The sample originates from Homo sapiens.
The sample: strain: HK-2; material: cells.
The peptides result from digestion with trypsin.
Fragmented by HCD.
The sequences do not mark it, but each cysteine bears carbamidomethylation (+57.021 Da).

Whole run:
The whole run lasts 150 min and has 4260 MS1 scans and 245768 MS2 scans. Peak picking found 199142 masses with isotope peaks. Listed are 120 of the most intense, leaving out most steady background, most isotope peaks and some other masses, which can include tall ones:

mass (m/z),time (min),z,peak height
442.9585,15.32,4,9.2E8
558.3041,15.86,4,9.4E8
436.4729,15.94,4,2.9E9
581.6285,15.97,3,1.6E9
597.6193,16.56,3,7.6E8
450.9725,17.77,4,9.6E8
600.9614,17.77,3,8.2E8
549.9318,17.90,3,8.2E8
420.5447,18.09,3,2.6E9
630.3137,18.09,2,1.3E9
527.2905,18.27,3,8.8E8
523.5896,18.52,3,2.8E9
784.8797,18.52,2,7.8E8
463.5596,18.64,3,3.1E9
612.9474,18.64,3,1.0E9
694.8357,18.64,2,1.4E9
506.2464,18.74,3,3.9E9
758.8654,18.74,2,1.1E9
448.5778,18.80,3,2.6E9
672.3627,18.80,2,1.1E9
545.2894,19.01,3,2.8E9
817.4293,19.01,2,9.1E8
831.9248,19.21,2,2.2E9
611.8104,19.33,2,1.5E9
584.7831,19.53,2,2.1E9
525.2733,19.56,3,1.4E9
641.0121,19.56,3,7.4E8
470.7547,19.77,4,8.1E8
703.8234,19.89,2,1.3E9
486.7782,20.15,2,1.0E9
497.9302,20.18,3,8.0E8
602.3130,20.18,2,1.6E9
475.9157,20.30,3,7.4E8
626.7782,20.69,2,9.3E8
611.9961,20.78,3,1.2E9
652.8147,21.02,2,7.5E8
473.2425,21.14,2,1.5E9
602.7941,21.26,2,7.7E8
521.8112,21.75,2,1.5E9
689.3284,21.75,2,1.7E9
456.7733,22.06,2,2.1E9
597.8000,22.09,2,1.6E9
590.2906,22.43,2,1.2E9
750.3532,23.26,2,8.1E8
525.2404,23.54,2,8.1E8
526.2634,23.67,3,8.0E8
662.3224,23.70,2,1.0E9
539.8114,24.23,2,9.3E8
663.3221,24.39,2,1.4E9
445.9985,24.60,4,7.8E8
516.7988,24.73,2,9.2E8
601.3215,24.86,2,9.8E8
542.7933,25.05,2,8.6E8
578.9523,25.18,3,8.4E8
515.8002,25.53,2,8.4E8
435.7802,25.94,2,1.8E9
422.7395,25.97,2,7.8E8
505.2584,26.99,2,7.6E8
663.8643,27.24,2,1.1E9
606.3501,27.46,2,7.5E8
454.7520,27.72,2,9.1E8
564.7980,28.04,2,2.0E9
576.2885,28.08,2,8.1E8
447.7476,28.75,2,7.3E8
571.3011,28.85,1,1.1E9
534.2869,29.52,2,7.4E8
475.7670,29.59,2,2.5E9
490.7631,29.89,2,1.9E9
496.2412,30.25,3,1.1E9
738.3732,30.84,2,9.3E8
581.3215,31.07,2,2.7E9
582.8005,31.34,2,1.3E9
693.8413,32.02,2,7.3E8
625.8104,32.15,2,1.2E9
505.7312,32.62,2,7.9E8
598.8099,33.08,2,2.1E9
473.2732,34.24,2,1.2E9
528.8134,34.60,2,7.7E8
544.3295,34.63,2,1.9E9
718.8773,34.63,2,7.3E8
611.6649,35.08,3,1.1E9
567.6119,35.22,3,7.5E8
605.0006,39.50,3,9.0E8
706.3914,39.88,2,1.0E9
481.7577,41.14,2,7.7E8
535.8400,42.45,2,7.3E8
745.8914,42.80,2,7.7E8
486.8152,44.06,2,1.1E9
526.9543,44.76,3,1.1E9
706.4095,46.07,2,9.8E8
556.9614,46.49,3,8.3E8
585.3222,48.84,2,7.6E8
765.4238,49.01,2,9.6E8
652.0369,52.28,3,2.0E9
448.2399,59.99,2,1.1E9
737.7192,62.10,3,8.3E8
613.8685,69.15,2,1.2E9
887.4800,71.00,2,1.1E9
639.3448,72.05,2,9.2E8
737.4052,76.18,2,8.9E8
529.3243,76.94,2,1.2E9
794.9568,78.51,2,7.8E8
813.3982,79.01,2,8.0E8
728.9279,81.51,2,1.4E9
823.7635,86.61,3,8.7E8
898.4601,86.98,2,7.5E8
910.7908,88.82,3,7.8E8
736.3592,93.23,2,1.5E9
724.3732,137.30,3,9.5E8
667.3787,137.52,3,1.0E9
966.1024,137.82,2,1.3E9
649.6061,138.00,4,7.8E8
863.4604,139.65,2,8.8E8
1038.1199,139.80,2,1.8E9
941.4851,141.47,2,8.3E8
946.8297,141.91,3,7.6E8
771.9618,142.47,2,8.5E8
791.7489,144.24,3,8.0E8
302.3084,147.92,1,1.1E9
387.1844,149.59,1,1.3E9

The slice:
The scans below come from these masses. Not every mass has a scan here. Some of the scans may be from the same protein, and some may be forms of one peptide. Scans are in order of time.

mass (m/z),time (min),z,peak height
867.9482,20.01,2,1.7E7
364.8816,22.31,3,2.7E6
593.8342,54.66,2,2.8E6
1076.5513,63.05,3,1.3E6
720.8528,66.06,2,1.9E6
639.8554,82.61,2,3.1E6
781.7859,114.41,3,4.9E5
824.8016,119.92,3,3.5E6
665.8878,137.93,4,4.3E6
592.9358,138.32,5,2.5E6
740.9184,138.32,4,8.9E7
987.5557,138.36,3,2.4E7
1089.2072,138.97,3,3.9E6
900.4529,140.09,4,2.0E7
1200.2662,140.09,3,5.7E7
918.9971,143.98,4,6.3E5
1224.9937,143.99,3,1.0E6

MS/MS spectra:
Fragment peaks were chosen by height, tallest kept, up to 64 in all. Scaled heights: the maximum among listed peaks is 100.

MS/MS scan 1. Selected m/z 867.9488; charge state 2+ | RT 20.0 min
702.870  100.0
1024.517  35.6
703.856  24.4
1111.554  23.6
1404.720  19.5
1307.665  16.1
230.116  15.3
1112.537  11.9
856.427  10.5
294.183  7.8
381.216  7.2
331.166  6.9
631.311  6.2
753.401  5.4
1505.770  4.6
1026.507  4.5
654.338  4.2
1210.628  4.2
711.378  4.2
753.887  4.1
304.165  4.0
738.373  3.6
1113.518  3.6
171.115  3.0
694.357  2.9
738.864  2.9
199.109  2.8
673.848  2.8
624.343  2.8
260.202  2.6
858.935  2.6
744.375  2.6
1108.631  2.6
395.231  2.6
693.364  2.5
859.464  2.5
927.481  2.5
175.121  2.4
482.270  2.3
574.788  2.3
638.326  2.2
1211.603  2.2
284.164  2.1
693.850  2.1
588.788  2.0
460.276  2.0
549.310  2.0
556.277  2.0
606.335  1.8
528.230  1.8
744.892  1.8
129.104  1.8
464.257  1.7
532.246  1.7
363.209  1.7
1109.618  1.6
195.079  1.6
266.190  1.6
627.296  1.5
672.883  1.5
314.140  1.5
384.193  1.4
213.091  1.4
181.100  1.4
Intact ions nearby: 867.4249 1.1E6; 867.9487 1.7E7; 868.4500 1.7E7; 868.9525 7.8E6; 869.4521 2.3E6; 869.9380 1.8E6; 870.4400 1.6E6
Annotation: 175.121 is y1+ +R, 304.165 is y2+ +E, 631.311 is y5+ +PTE, 856.427 is y7+ +PQ, 1024.517 is y9+ +PA, 1111.554 is y10+ +S, 556.277 is y10++, 1210.628 is y11+ +V, 1307.665 is y12+ +P, 654.338 is y12++, 1404.720 is y13+ +P, 702.870 is y13++, 1505.770 is y14+ +T, 753.401 is y14++, 230.116 is b2+ +TQ, 331.166 is b3+ +T, 624.343 is b6+ +PPV, 711.378 is b7+ +S, 693.850 is y13-H2O++, 694.357 is y13-NH3++, 744.375 is y14-H2O++, 744.892 is y14-NH3++, 213.091 is b2-NH3+, 314.140 is b3-NH3+, 606.335 is b6-H2O+, 693.364 is b7-H2O+, 858.935 is precursor-H2O++, 171.115 is int(TP-CO), 181.100 is int(TP-H2O), 199.109 is int(TP), 284.164 is int(PVS), 294.183 is int(PPV), 381.216 is int(PPVS), 395.231 is int(TPPV), 549.310 is int(PPVSPA)
Match: TQTPPVSPAPQPTEER
Estimated confidence: 0.99
Protein: Src substrate cortactin (CTTN, Q14247)

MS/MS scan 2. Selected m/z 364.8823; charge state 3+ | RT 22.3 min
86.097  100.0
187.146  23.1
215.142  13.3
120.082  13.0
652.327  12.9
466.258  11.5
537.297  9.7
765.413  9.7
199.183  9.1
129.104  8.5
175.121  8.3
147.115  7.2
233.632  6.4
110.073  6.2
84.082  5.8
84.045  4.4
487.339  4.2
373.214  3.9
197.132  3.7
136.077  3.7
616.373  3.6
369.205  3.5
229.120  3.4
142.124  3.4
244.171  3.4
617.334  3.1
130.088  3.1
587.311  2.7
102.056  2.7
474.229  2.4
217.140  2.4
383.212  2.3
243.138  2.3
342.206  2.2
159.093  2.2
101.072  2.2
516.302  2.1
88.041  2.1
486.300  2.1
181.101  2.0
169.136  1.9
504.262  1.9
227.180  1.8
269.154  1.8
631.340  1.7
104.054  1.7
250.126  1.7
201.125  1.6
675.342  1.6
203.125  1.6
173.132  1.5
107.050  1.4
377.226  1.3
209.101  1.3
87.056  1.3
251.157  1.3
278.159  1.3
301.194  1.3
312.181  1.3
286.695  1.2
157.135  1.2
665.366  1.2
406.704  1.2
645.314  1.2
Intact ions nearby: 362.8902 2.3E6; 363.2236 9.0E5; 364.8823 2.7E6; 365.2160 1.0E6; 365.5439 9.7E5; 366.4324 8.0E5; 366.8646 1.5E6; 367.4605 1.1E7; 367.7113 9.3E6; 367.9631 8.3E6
Annotation: 175.121 is y1+ +R, 312.181 is y2+ +H, 369.205 is y3+ +G, 466.258 is y4+ +P, 233.632 is y4++, 537.297 is y5+ +A, 269.154 is y5++, 652.327 is y6+ +D, 765.413 is y7+ +I, 383.212 is y7++, 215.142 is b2+ +IT, 197.132 is b2-H2O+, 187.146 is a2+, 199.183 is int(II-CO), 201.125 is int(ID-CO), 227.180 is int(II), 229.120 is int(ID), 342.206 is int(IID), 86.097 is imm L/I, 88.041 is imm D, 110.073 is imm H
Match: ITIIDAPGHR
Estimated confidence: 0.99
Protein: Elongation factor 1-alpha 2 (EEF1A2, Q05639)

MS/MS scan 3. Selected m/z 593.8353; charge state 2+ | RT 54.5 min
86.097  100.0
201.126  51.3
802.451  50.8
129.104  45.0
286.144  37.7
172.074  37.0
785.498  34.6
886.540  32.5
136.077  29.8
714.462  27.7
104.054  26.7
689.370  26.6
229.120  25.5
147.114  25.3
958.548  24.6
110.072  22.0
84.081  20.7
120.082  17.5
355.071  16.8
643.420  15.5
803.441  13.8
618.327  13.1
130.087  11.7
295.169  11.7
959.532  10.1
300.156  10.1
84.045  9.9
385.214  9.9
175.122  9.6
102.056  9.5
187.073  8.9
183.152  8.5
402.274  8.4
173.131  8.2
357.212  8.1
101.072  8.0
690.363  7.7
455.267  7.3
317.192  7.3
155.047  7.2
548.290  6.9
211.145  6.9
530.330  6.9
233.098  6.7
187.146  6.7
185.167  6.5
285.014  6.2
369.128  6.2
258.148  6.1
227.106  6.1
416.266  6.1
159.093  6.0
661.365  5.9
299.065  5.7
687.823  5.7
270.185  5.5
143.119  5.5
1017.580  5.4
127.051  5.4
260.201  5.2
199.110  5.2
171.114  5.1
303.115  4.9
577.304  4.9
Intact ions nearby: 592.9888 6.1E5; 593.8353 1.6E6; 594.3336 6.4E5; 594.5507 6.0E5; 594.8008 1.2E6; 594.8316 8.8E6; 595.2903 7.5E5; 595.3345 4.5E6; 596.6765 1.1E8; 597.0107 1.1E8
Annotation: 175.122 is y1+ +R, 416.266 is y3+ +LQ, 618.327 is y5+ +SD, 689.370 is y6+ +A, 802.451 is y7+ +L, 958.548 is y9+ +GV, 229.120 is b2+ +DI, 286.144 is b3+ +G, 385.214 is b4+ +V, 201.126 is a2+, 258.148 is a3+, 270.185 is int(IGV), 84.045 is imm Q-NH3, 86.097 is imm L/I, 101.072 is imm Q
Match: DIGVLASDLQR
Estimated confidence: 0.99
Protein: Nuclear valosin-containing protein-like (NVL, O15381)

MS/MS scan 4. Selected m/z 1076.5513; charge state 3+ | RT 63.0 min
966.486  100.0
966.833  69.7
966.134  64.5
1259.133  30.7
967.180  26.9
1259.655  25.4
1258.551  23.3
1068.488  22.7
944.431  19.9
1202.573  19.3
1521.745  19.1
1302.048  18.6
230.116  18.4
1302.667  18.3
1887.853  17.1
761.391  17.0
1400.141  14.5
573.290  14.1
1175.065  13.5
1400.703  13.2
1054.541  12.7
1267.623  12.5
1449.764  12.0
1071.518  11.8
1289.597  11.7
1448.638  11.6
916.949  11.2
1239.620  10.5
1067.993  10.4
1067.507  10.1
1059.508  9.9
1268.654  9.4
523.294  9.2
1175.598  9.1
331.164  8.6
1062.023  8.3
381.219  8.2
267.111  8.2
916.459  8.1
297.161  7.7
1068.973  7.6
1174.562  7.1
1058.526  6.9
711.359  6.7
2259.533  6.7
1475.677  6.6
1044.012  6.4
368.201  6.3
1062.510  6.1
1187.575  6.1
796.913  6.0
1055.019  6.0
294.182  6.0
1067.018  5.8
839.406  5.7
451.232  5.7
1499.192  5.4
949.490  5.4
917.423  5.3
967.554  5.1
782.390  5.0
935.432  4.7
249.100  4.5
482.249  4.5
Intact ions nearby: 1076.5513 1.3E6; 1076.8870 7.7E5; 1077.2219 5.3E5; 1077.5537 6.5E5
Annotation: 294.182 is y2+ +FK, 381.219 is y3+ +S, 523.294 is y5+ +AA, 1062.023 is y19++, 1175.065 is y21++ +PQ(+0.98), 1259.133 is y23++ +PA, 1400.703 is y26++ +PVS, 966.486 is y27+++ +P, 230.116 is b2+ +TQ, 331.164 is b3+ +T, 711.359 is b7+
Match: TQTPPVSPAPQ(+0.98)PTEERLPSSPVYEDAASFK
Estimated confidence: 0.35
Protein: Src substrate cortactin (CTTN, Q14247), if the peptide is right

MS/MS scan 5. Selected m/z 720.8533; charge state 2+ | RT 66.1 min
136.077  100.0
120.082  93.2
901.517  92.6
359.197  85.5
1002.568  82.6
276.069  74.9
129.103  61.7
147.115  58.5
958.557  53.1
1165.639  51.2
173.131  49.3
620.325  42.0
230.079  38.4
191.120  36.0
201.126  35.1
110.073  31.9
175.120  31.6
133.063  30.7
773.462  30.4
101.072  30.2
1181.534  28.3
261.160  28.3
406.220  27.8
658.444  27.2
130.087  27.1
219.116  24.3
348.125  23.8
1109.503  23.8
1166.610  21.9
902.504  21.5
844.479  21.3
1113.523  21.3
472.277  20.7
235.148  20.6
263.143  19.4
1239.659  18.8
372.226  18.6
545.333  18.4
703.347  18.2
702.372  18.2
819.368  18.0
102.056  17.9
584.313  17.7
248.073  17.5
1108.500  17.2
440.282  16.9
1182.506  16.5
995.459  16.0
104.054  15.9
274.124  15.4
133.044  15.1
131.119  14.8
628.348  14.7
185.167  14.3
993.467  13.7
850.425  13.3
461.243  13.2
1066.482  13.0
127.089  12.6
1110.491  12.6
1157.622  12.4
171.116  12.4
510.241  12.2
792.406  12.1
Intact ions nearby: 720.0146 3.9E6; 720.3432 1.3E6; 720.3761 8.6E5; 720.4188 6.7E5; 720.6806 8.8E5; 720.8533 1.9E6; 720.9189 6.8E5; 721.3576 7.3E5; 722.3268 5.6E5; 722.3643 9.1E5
Annotation: 175.120 is y1+ +R, 545.333 is y5+, 773.462 is y7+ +DL, 844.479 is y8+ +A, 901.517 is y9+ +G, 1002.568 is y10+ +T, 1165.639 is y11+ +Y, 276.069 is b2+ +DC, 248.073 is a2+, 133.044 is imm C(cam), 136.077 is imm Y
Match: DCYTGADLSALVR
Estimated confidence: 0.99
Protein: Nuclear valosin-containing protein-like (NVL, O15381)

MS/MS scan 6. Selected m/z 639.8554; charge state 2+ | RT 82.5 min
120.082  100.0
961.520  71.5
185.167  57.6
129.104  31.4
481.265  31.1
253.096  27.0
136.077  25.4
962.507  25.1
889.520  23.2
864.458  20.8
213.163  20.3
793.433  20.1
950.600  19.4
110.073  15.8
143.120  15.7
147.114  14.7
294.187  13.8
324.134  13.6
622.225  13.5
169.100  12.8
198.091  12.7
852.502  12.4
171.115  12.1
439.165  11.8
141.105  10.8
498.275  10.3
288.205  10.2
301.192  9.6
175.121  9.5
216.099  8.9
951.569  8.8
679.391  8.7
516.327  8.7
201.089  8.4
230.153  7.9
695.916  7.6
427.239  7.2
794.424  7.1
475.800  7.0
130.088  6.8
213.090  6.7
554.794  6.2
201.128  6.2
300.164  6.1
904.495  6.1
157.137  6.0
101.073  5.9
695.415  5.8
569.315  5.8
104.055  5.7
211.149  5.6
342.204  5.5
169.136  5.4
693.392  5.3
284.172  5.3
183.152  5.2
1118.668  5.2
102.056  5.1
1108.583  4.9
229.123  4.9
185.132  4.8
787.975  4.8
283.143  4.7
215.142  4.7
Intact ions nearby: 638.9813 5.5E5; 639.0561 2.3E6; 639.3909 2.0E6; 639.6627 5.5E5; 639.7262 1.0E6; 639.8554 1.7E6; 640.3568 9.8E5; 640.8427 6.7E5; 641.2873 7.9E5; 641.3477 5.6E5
Annotation: 175.121 is y1+ +R, 288.205 is y2+ +L, 516.327 is y4+ +VE, 679.391 is y5+ +Y, 793.433 is y6+ +N, 864.458 is y7+ +A, 961.520 is y8+ +P, 481.265 is y8++, 1108.583 is y9+ +F, 554.794 is y9++, 171.115 is b2+ +GL, 143.120 is a2+, 283.143 is int(PAN), 342.204 is int(VEL), 102.056 is imm E, 120.082 is imm F, 136.077 is imm Y
Match: GLFPANYVELR
Estimated confidence: 0.99
Protein: Src substrate cortactin (CTTN, Q14247)

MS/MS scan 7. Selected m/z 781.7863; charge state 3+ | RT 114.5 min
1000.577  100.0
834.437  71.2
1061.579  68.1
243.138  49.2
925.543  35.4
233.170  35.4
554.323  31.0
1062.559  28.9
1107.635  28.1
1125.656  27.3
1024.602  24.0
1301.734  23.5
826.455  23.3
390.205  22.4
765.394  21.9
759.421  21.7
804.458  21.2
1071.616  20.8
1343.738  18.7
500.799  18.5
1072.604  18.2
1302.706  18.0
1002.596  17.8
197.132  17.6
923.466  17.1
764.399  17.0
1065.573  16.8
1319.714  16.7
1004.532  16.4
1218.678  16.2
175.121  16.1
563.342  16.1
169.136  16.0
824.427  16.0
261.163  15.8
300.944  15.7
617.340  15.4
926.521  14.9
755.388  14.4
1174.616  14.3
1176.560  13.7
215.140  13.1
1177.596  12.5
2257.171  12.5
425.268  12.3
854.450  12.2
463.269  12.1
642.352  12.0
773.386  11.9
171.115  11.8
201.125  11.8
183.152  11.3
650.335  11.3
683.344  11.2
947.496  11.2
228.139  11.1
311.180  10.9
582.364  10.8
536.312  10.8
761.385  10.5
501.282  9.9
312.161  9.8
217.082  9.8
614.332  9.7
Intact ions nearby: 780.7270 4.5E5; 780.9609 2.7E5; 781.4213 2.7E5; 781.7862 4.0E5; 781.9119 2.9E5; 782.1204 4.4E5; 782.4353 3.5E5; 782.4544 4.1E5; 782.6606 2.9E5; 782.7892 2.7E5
Annotation: 804.458 is y7+, 1000.577 is y9+ +PV, 1071.616 is y10+ +A, 536.312 is y10++, 1218.678 is y11+ +F, 1319.714 is y12+ +T, 759.421 is y14++ +VV, 826.455 is b8+, 925.543 is b9+ +V, 463.269 is b9++, 1024.602 is b10+ +V, 1125.656 is b11+ +T, 1343.738 is b13+ +FA, 1301.734 is y12-H2O+, 1302.706 is y12-NH3+, 1107.635 is b11-H2O+, 554.323 is b11-H2O++
Match: TGILRPGMVVTFAPVNITTEVK
Estimated confidence: 0.90
Protein: Elongation factor 1-alpha 2 (EEF1A2, Q05639)

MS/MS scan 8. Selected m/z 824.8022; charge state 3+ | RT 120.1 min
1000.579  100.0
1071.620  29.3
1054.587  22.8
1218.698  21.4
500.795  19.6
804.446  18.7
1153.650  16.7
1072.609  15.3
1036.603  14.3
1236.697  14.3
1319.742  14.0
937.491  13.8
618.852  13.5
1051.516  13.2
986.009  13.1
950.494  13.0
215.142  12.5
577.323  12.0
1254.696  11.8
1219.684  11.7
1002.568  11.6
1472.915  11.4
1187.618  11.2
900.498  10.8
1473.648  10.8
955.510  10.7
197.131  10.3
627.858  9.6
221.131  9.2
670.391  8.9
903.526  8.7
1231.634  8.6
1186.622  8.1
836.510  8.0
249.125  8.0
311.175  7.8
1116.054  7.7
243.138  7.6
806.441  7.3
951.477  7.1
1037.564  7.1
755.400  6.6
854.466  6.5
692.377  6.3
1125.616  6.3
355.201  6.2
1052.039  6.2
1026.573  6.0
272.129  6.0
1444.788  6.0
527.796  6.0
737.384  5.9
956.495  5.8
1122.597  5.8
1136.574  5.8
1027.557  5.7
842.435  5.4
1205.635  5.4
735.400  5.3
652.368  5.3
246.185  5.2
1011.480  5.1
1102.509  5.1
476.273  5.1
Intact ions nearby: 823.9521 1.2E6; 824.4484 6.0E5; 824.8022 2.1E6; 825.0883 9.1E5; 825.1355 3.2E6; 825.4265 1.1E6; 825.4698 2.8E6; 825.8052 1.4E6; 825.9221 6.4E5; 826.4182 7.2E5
Compared with scan 7, the neutral mass is about 129.05 Da heavier. The peaks in common include that scan's y7+, y9+, y10+, y11+ and y12+. Moved by the same mass, divided by the ion's charge: scan 7's b8+ to 955.510 (b9+ here), b9+ to 1054.587 (b10+ here), b9++ to 527.796 (b10++ here), b10+ to 1153.650 (b11+ here), b11+ to 1254.696 (b12+ here).
Annotation: 246.185 is y2+ +VK, 476.273 is y4+ +TE, 577.323 is y5+ +T, 804.446 is y7+ +NI, 903.526 is y8+ +V, 1000.579 is y9+ +P, 500.795 is y9++, 1071.620 is y10+ +A, 1218.698 is y11+ +F, 1319.742 is y12+ +T, 1036.603 is y19++, 670.391 is b6+, 955.510 is b9+ +PGM, 1054.587 is b10+ +V, 527.796 is b10++, 1153.650 is b11+ +V, 1254.696 is b12+ +T, 627.858 is b12++, 937.491 is b9-H2O+, 1037.564 is b10-NH3+, 1236.697 is b12-H2O+, 618.852 is b12-H2O++, 692.377 is b13-H2O++, 197.131 is int(PV), 215.142 is int(IT), 221.131 is int(TF-CO), 249.125 is int(TF), 311.175 is int(PVN)
Match: ETGILRPGMVVTFAPVNITTEVK
Estimated confidence: 0.99
Protein: Elongation factor 1-alpha 2 (EEF1A2, Q05639)

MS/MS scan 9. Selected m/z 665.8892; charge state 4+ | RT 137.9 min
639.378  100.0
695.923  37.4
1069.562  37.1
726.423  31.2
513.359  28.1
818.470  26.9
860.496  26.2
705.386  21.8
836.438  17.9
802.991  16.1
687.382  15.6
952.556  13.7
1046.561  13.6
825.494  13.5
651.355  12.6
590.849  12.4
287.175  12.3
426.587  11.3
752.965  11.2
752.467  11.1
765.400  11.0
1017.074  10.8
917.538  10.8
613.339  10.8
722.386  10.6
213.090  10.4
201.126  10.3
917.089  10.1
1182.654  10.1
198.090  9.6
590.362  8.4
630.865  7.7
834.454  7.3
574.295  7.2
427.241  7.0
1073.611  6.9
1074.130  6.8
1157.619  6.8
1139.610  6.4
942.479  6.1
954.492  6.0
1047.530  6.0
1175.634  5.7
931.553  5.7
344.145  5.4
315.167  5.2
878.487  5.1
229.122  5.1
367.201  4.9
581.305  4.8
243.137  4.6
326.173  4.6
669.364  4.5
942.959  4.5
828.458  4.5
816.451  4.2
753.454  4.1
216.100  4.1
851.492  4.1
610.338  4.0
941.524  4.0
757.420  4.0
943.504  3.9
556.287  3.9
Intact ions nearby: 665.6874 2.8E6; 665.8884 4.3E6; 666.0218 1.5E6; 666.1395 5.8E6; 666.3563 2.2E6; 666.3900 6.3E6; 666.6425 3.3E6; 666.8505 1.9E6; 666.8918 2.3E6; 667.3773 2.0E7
Annotation: 513.359 is y4+, 590.849 is y10++, 639.378 is y11++ +P, 426.587 is y11+++, 695.923 is y12++ +L, 752.467 is y13++ +I, 802.991 is y14++ +T, 860.496 is y15++ +D, 952.556 is y17++ +AL, 1073.611 is y19++ +LE, 216.100 is b3+ +ASG, 315.167 is b4+ +V, 757.420 is b8+, 828.458 is b9+ +A, 941.524 is b10+ +L, 1157.619 is b12+ +DT, 1017.074 is b20++, 630.865 is y11-NH3++, 851.492 is y15-H2O++, 198.090 is b3-H2O+, 1139.610 is b12-H2O+, 287.175 is a4+, 201.126 is int(SL), 229.122 is int(LD), 243.137 is int(LE), 752.965 is y13++ isotope
Match: ASGVSLLEALDTILPPTRPTDKPLR
Estimated confidence: 0.99
Protein: Elongation factor 1-alpha 2 (EEF1A2, Q05639)

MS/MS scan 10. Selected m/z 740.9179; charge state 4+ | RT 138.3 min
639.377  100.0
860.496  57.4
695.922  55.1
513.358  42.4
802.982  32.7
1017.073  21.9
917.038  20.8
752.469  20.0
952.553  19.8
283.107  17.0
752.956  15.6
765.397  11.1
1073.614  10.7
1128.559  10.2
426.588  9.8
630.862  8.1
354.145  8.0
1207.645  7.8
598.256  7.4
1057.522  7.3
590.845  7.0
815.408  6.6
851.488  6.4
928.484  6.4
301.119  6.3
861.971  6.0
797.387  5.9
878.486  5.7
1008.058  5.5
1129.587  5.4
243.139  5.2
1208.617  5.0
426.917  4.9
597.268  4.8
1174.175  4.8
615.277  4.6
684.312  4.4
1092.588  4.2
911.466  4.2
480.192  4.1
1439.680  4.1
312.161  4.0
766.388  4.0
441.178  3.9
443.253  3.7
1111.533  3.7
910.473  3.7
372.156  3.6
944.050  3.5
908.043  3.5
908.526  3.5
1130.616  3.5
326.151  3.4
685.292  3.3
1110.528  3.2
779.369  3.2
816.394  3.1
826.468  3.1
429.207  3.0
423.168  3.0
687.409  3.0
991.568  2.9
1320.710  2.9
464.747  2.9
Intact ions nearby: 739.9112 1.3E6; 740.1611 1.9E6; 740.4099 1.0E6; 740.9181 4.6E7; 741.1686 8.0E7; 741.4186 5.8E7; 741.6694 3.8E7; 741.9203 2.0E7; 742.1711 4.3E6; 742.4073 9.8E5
Against scan 9, the neutral mass is about 300.11 Da heavier. Shared peaks include that scan's y11++, y11+++, y12++, y13++, y14++, y15++, y17++ and y19++. Moved by the same mass: scan 9's b4+ to 615.277 (b7+ here), b8+ to 1057.522 (b11+ here), b9+ to 1128.559 (b12+ here).
Annotation: 513.358 is y4+, 826.468 is y7+ +PTD, 590.845 is y10++ +PTR, 639.377 is y11++ +P, 426.588 is y11+++, 695.922 is y12++ +L, 752.469 is y13++ +I, 802.982 is y14++ +T, 860.496 is y15++ +D, 917.038 is y16++ +L, 952.553 is y17++ +A, 1017.073 is y18++ +E, 1073.614 is y19++ +L, 301.119 is b3+ +EGN, 372.156 is b4+ +A, 615.277 is b7+ +SGV, 815.408 is b9+ +SL, 928.484 is b10+ +L, 1057.522 is b11+ +E, 1128.559 is b12+ +A, 630.862 is y11-NH3++, 687.409 is y12-NH3++, 851.488 is y15-H2O++, 908.043 is y16-H2O++, 908.526 is y16-NH3++, 944.050 is y17-NH3++, 1008.058 is y18-H2O++, 283.107 is b3-H2O+, 354.145 is b4-H2O+, 441.178 is b5-H2O+, 597.268 is b7-H2O+, 598.256 is b7-NH3+, 684.312 is b8-H2O+, 685.292 is b8-NH3+, 797.387 is b9-H2O+, 910.473 is b10-H2O+, 911.466 is b10-NH3+, 1110.528 is b12-H2O+, 1111.533 is b12-NH3+, 1439.680 is b15-H2O+, 443.253 is int(SLLE)
Match: EGNASGVSLLEALDTILPPTRPTDKPLR
Estimated confidence: 0.99
Protein: Elongation factor 1-alpha 2 (EEF1A2, Q05639)

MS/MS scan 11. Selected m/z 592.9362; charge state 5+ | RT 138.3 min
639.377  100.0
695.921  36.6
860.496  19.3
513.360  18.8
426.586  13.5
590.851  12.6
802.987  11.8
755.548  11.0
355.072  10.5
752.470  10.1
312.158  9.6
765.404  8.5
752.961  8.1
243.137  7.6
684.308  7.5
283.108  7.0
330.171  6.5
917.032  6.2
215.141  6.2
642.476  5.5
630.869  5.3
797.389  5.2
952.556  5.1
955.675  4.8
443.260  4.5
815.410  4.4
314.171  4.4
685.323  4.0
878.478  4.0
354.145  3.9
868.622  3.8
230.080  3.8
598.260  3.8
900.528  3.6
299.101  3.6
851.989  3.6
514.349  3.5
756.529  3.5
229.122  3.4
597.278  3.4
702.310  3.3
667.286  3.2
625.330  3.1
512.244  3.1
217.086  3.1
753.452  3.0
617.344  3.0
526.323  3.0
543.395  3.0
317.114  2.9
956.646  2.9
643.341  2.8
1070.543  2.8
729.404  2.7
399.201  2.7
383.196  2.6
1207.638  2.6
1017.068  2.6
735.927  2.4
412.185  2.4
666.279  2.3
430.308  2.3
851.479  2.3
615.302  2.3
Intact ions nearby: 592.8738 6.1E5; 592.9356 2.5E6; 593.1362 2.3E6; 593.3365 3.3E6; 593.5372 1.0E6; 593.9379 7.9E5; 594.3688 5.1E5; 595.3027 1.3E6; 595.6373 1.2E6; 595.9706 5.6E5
The same neutral mass as scan 10, in a different charge state and at about the same time. Recurring here: scan 10's y11+++, y12++, y13++, y14++, y15++, y16++, y17++ and y18++.
Annotation: 513.360 is y4+, 590.851 is y10++, 639.377 is y11++ +P, 426.586 is y11+++, 695.921 is y12++ +L, 752.470 is y13++ +I, 802.987 is y14++ +T, 860.496 is y15++ +D, 917.032 is y16++ +L, 952.556 is y17++ +A, 1017.068 is y18++ +E, 702.310 is b8+, 815.410 is b9+ +L, 630.869 is y11-NH3++, 851.479 is y15-H2O++, 851.989 is y15-NH3++, 283.108 is b3-H2O+, 354.145 is b4-H2O+, 597.278 is b7-H2O+, 598.260 is b7-NH3+, 684.308 is b8-H2O+, 797.389 is b9-H2O+, 215.141 is int(TI), 217.086 is int(DT), 229.122 is int(LD), 243.137 is int(LE), 312.158 is int(LDT-H2O), 314.171 is int(LEA), 330.171 is int(LDT)
Match: EGNASGVSLLEALDTILPPTRPTDKPLR
Estimated confidence: 0.90
Protein: Elongation factor 1-alpha 2 (EEF1A2, Q05639)

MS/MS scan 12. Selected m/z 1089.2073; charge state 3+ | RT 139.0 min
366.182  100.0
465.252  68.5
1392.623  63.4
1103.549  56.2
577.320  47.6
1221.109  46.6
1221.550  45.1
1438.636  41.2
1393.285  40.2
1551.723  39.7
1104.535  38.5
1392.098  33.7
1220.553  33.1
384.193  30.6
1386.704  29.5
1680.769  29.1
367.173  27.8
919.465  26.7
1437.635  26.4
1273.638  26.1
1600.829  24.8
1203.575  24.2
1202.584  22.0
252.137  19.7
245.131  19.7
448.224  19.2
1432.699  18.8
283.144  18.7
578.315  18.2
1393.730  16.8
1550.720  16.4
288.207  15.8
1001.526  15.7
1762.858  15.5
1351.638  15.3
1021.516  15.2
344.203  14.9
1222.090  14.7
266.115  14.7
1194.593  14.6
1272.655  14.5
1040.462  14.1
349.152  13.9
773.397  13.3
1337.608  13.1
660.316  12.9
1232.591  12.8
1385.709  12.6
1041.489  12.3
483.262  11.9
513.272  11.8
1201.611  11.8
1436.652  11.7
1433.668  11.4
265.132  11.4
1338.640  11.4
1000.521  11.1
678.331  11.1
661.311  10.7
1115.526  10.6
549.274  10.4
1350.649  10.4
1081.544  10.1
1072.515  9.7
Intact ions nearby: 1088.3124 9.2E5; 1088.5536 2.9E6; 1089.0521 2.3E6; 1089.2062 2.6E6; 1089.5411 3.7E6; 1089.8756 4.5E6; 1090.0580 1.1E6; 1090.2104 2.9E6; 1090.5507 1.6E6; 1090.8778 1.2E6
Annotation: 577.320 is y4+, 919.465 is y7+ +PNM, 1103.549 is y9+ +PS, 1232.591 is y10+ +E, 283.144 is b3+ +NPA, 384.193 is b4+ +T, 483.262 is b5+ +V, 1432.699 is y25-H2O++, 265.132 is b3-H2O+, 266.115 is b3-NH3+, 366.182 is b4-H2O+, 465.252 is b5-H2O+, 1551.723 is b28-NH3++, 344.203 is int(VPF)
Match: NPATVPFVPISGWHGDNMLEPSPNMPWFK
Estimated confidence: 0.90
Protein: Elongation factor 1-alpha 2 (EEF1A2, Q05639)

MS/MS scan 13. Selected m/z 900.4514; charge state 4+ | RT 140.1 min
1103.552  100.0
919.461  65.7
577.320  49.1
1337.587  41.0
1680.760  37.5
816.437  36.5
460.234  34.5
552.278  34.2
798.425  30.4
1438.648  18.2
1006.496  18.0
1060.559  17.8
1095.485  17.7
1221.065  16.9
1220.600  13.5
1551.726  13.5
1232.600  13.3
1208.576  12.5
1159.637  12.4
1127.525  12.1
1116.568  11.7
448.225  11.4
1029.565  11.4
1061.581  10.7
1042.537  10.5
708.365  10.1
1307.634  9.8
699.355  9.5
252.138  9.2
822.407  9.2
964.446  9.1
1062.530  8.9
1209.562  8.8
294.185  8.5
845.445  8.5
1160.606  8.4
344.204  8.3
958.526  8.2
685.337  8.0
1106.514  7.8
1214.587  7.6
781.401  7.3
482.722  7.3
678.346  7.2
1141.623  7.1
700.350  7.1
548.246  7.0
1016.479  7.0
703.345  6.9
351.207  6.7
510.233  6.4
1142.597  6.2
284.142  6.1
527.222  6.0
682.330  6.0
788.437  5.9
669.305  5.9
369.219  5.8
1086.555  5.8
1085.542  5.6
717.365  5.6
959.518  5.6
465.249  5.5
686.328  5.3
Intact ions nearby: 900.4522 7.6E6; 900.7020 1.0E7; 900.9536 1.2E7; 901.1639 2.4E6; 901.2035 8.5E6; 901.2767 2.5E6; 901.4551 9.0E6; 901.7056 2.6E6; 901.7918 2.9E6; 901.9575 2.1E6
Compared with scan 12, the neutral mass is about 333.18 Da heavier. The peaks in common include scan 12's y4+, y7+, y9+ and y10+. Shifted by that mass: scan 12's b4+ to 717.365 (b7+ here), b5+ to 816.437 (b8+ here).
Annotation: 294.185 is y2+ +FK, 577.320 is y4+ +PW, 708.365 is y5+ +M, 822.407 is y6+ +N, 919.461 is y7+ +P, 460.234 is y7++, 1006.496 is y8+ +S, 1103.552 is y9+ +P, 552.278 is y9++, 1232.600 is y10+ +E, 448.225 is b4+, 717.365 is b7+ +PAT, 816.437 is b8+ +V, 1060.559 is b10+ +PF, 1159.637 is b11+ +V, 1085.542 is y9-H2O+, 1214.587 is y10-H2O+, 1106.514 is y19-H2O++, 699.355 is b7-H2O+, 798.425 is b8-H2O+, 1141.623 is b11-H2O+, 1142.597 is b11-NH3+, 788.437 is a8+, 284.142 is int(PW), 369.219 is int(PATV), 678.346 is int(PISGWH)
Match: IGYNPATVPFVPISGWHGDNMLEPSPNMPWFK
Estimated confidence: 0.90
Protein: Elongation factor 1-alpha 2 (EEF1A2, Q05639)

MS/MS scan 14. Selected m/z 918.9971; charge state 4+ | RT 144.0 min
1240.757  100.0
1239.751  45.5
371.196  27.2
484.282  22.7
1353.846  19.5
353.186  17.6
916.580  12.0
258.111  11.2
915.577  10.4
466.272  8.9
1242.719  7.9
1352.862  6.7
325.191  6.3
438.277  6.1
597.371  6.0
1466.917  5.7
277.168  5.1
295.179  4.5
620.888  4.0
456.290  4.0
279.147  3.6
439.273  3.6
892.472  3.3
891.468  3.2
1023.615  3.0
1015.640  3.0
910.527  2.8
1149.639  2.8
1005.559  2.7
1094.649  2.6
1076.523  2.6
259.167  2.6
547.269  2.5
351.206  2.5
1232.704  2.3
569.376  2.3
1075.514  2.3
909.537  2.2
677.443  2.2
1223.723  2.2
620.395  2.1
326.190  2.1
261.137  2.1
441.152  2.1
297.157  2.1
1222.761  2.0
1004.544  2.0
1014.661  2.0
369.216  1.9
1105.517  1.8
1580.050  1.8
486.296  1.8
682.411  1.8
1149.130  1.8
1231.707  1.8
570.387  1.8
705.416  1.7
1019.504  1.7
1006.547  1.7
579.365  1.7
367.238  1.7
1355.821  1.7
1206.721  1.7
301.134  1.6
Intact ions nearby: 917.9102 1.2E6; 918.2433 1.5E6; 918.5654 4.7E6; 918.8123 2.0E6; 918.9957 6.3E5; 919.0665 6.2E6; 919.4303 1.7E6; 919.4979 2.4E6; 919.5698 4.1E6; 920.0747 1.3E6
Annotation: 301.134 is b2+ +YH, 547.269 is b4+ +FV, 1149.130 is b21++, 1149.639 is b21++ isotope
Match: YHFVPGTTAVLTQTVKPLTLELVEETVQAMEVE
Estimated confidence: 0.60
Protein: Proteasome subunit beta type-10 (PSMB10, P40306), if the peptide is right

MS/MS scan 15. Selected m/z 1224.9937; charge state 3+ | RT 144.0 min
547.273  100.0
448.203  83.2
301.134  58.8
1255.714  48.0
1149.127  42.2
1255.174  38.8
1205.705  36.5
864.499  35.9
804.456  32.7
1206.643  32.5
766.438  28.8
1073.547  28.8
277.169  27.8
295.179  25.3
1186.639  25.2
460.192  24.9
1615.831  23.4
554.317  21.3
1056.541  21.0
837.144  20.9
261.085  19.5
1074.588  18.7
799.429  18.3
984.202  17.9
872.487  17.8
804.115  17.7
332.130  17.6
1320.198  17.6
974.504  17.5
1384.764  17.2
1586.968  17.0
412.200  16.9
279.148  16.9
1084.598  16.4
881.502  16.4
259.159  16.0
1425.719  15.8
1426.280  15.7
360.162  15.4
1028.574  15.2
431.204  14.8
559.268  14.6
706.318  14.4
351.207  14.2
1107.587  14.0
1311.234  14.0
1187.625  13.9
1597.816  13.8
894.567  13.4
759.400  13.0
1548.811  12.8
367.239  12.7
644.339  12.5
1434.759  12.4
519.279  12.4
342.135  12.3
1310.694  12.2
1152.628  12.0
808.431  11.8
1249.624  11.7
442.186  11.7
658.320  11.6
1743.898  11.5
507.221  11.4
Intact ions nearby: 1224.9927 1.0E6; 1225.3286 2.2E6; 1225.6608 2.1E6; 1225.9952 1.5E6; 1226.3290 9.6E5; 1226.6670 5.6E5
Annotation: 507.221 is y4+, 706.318 is y6+ +QA, 301.134 is b2+ +YH, 448.203 is b3+ +F, 547.273 is b4+ +V, 1073.547 is b10+, 1186.639 is b11+ +L, 644.339 is b12++ +T, 1615.831 is b15+ +QTV, 808.431 is b15++, 872.487 is b16++ +K, 1084.598 is b20++, 1149.127 is b21++ +E, 1205.705 is b22++ +L, 1434.759 is b26++, 1597.816 is b15-H2O+, 799.429 is b15-H2O++, 1311.234 is b24-NH3++, 1426.280 is b26-NH3++, 519.279 is a4+, 332.130 is int(AME), 360.162 is int(MEV), 460.192 is int(QAME)
Match: YHFVPGTTAVLTQTVKPLTLELVEETVQAMEVE
Estimated confidence: 0.90
Protein: Proteasome subunit beta type-10 (PSMB10, P40306)

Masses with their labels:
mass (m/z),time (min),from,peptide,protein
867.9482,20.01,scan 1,TQTPPVSPAPQPTEER,CTTN
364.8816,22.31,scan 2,ITIIDAPGHR,EEF1A2
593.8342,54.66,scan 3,DIGVLASDLQR,NVL
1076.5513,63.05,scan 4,TQTPPVSPAPQ(+0.98)PTEERLPSSPVYEDAASFK (only a guess),"CTTN, if the peptide is right"
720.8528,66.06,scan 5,DCYTGADLSALVR,NVL
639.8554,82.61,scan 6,GLFPANYVELR,CTTN
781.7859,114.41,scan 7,TGILRPGMVVTFAPVNITTEVK,EEF1A2
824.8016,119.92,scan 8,ETGILRPGMVVTFAPVNITTEVK,EEF1A2
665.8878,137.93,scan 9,ASGVSLLEALDTILPPTRPTDKPLR,EEF1A2
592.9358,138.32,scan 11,EGNASGVSLLEALDTILPPTRPTDKPLR,EEF1A2
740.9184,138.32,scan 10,EGNASGVSLLEALDTILPPTRPTDKPLR,EEF1A2
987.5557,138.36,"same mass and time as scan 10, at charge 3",EGNASGVSLLEALDTILPPTRPTDKPLR,EEF1A2
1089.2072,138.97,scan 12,NPATVPFVPISGWHGDNMLEPSPNMPWFK,EEF1A2
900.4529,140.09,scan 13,IGYNPATVPFVPISGWHGDNMLEPSPNMPWFK,EEF1A2
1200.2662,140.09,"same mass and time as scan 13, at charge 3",IGYNPATVPFVPISGWHGDNMLEPSPNMPWFK,EEF1A2
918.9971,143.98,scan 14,YHFVPGTTAVLTQTVKPLTLELVEETVQAMEVE (uncertain),"PSMB10, if the peptide is right"
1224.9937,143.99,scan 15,YHFVPGTTAVLTQTVKPLTLELVEETVQAMEVE,PSMB10

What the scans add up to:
- Scans 1 and 6: 2 peptides of Src substrate cortactin (CTTN, Q14247). These scans cover residues 399-414 and 539-549 of its 550 residues. Scan 4 may belong here too.
- Scans 2, 7, 8, 9, 10, 11, 12 and 13: 7 peptides of Elongation factor 1-alpha 2 (EEF1A2, Q05639). These scans cover residues 87-96, 181-212, 220-247 and 268-290 of its 463 residues.
- Scans 3 and 5: 2 peptides of Nuclear valosin-containing protein-like (NVL, O15381). These scans cover residues 31-41 and 786-798 of its 856 residues.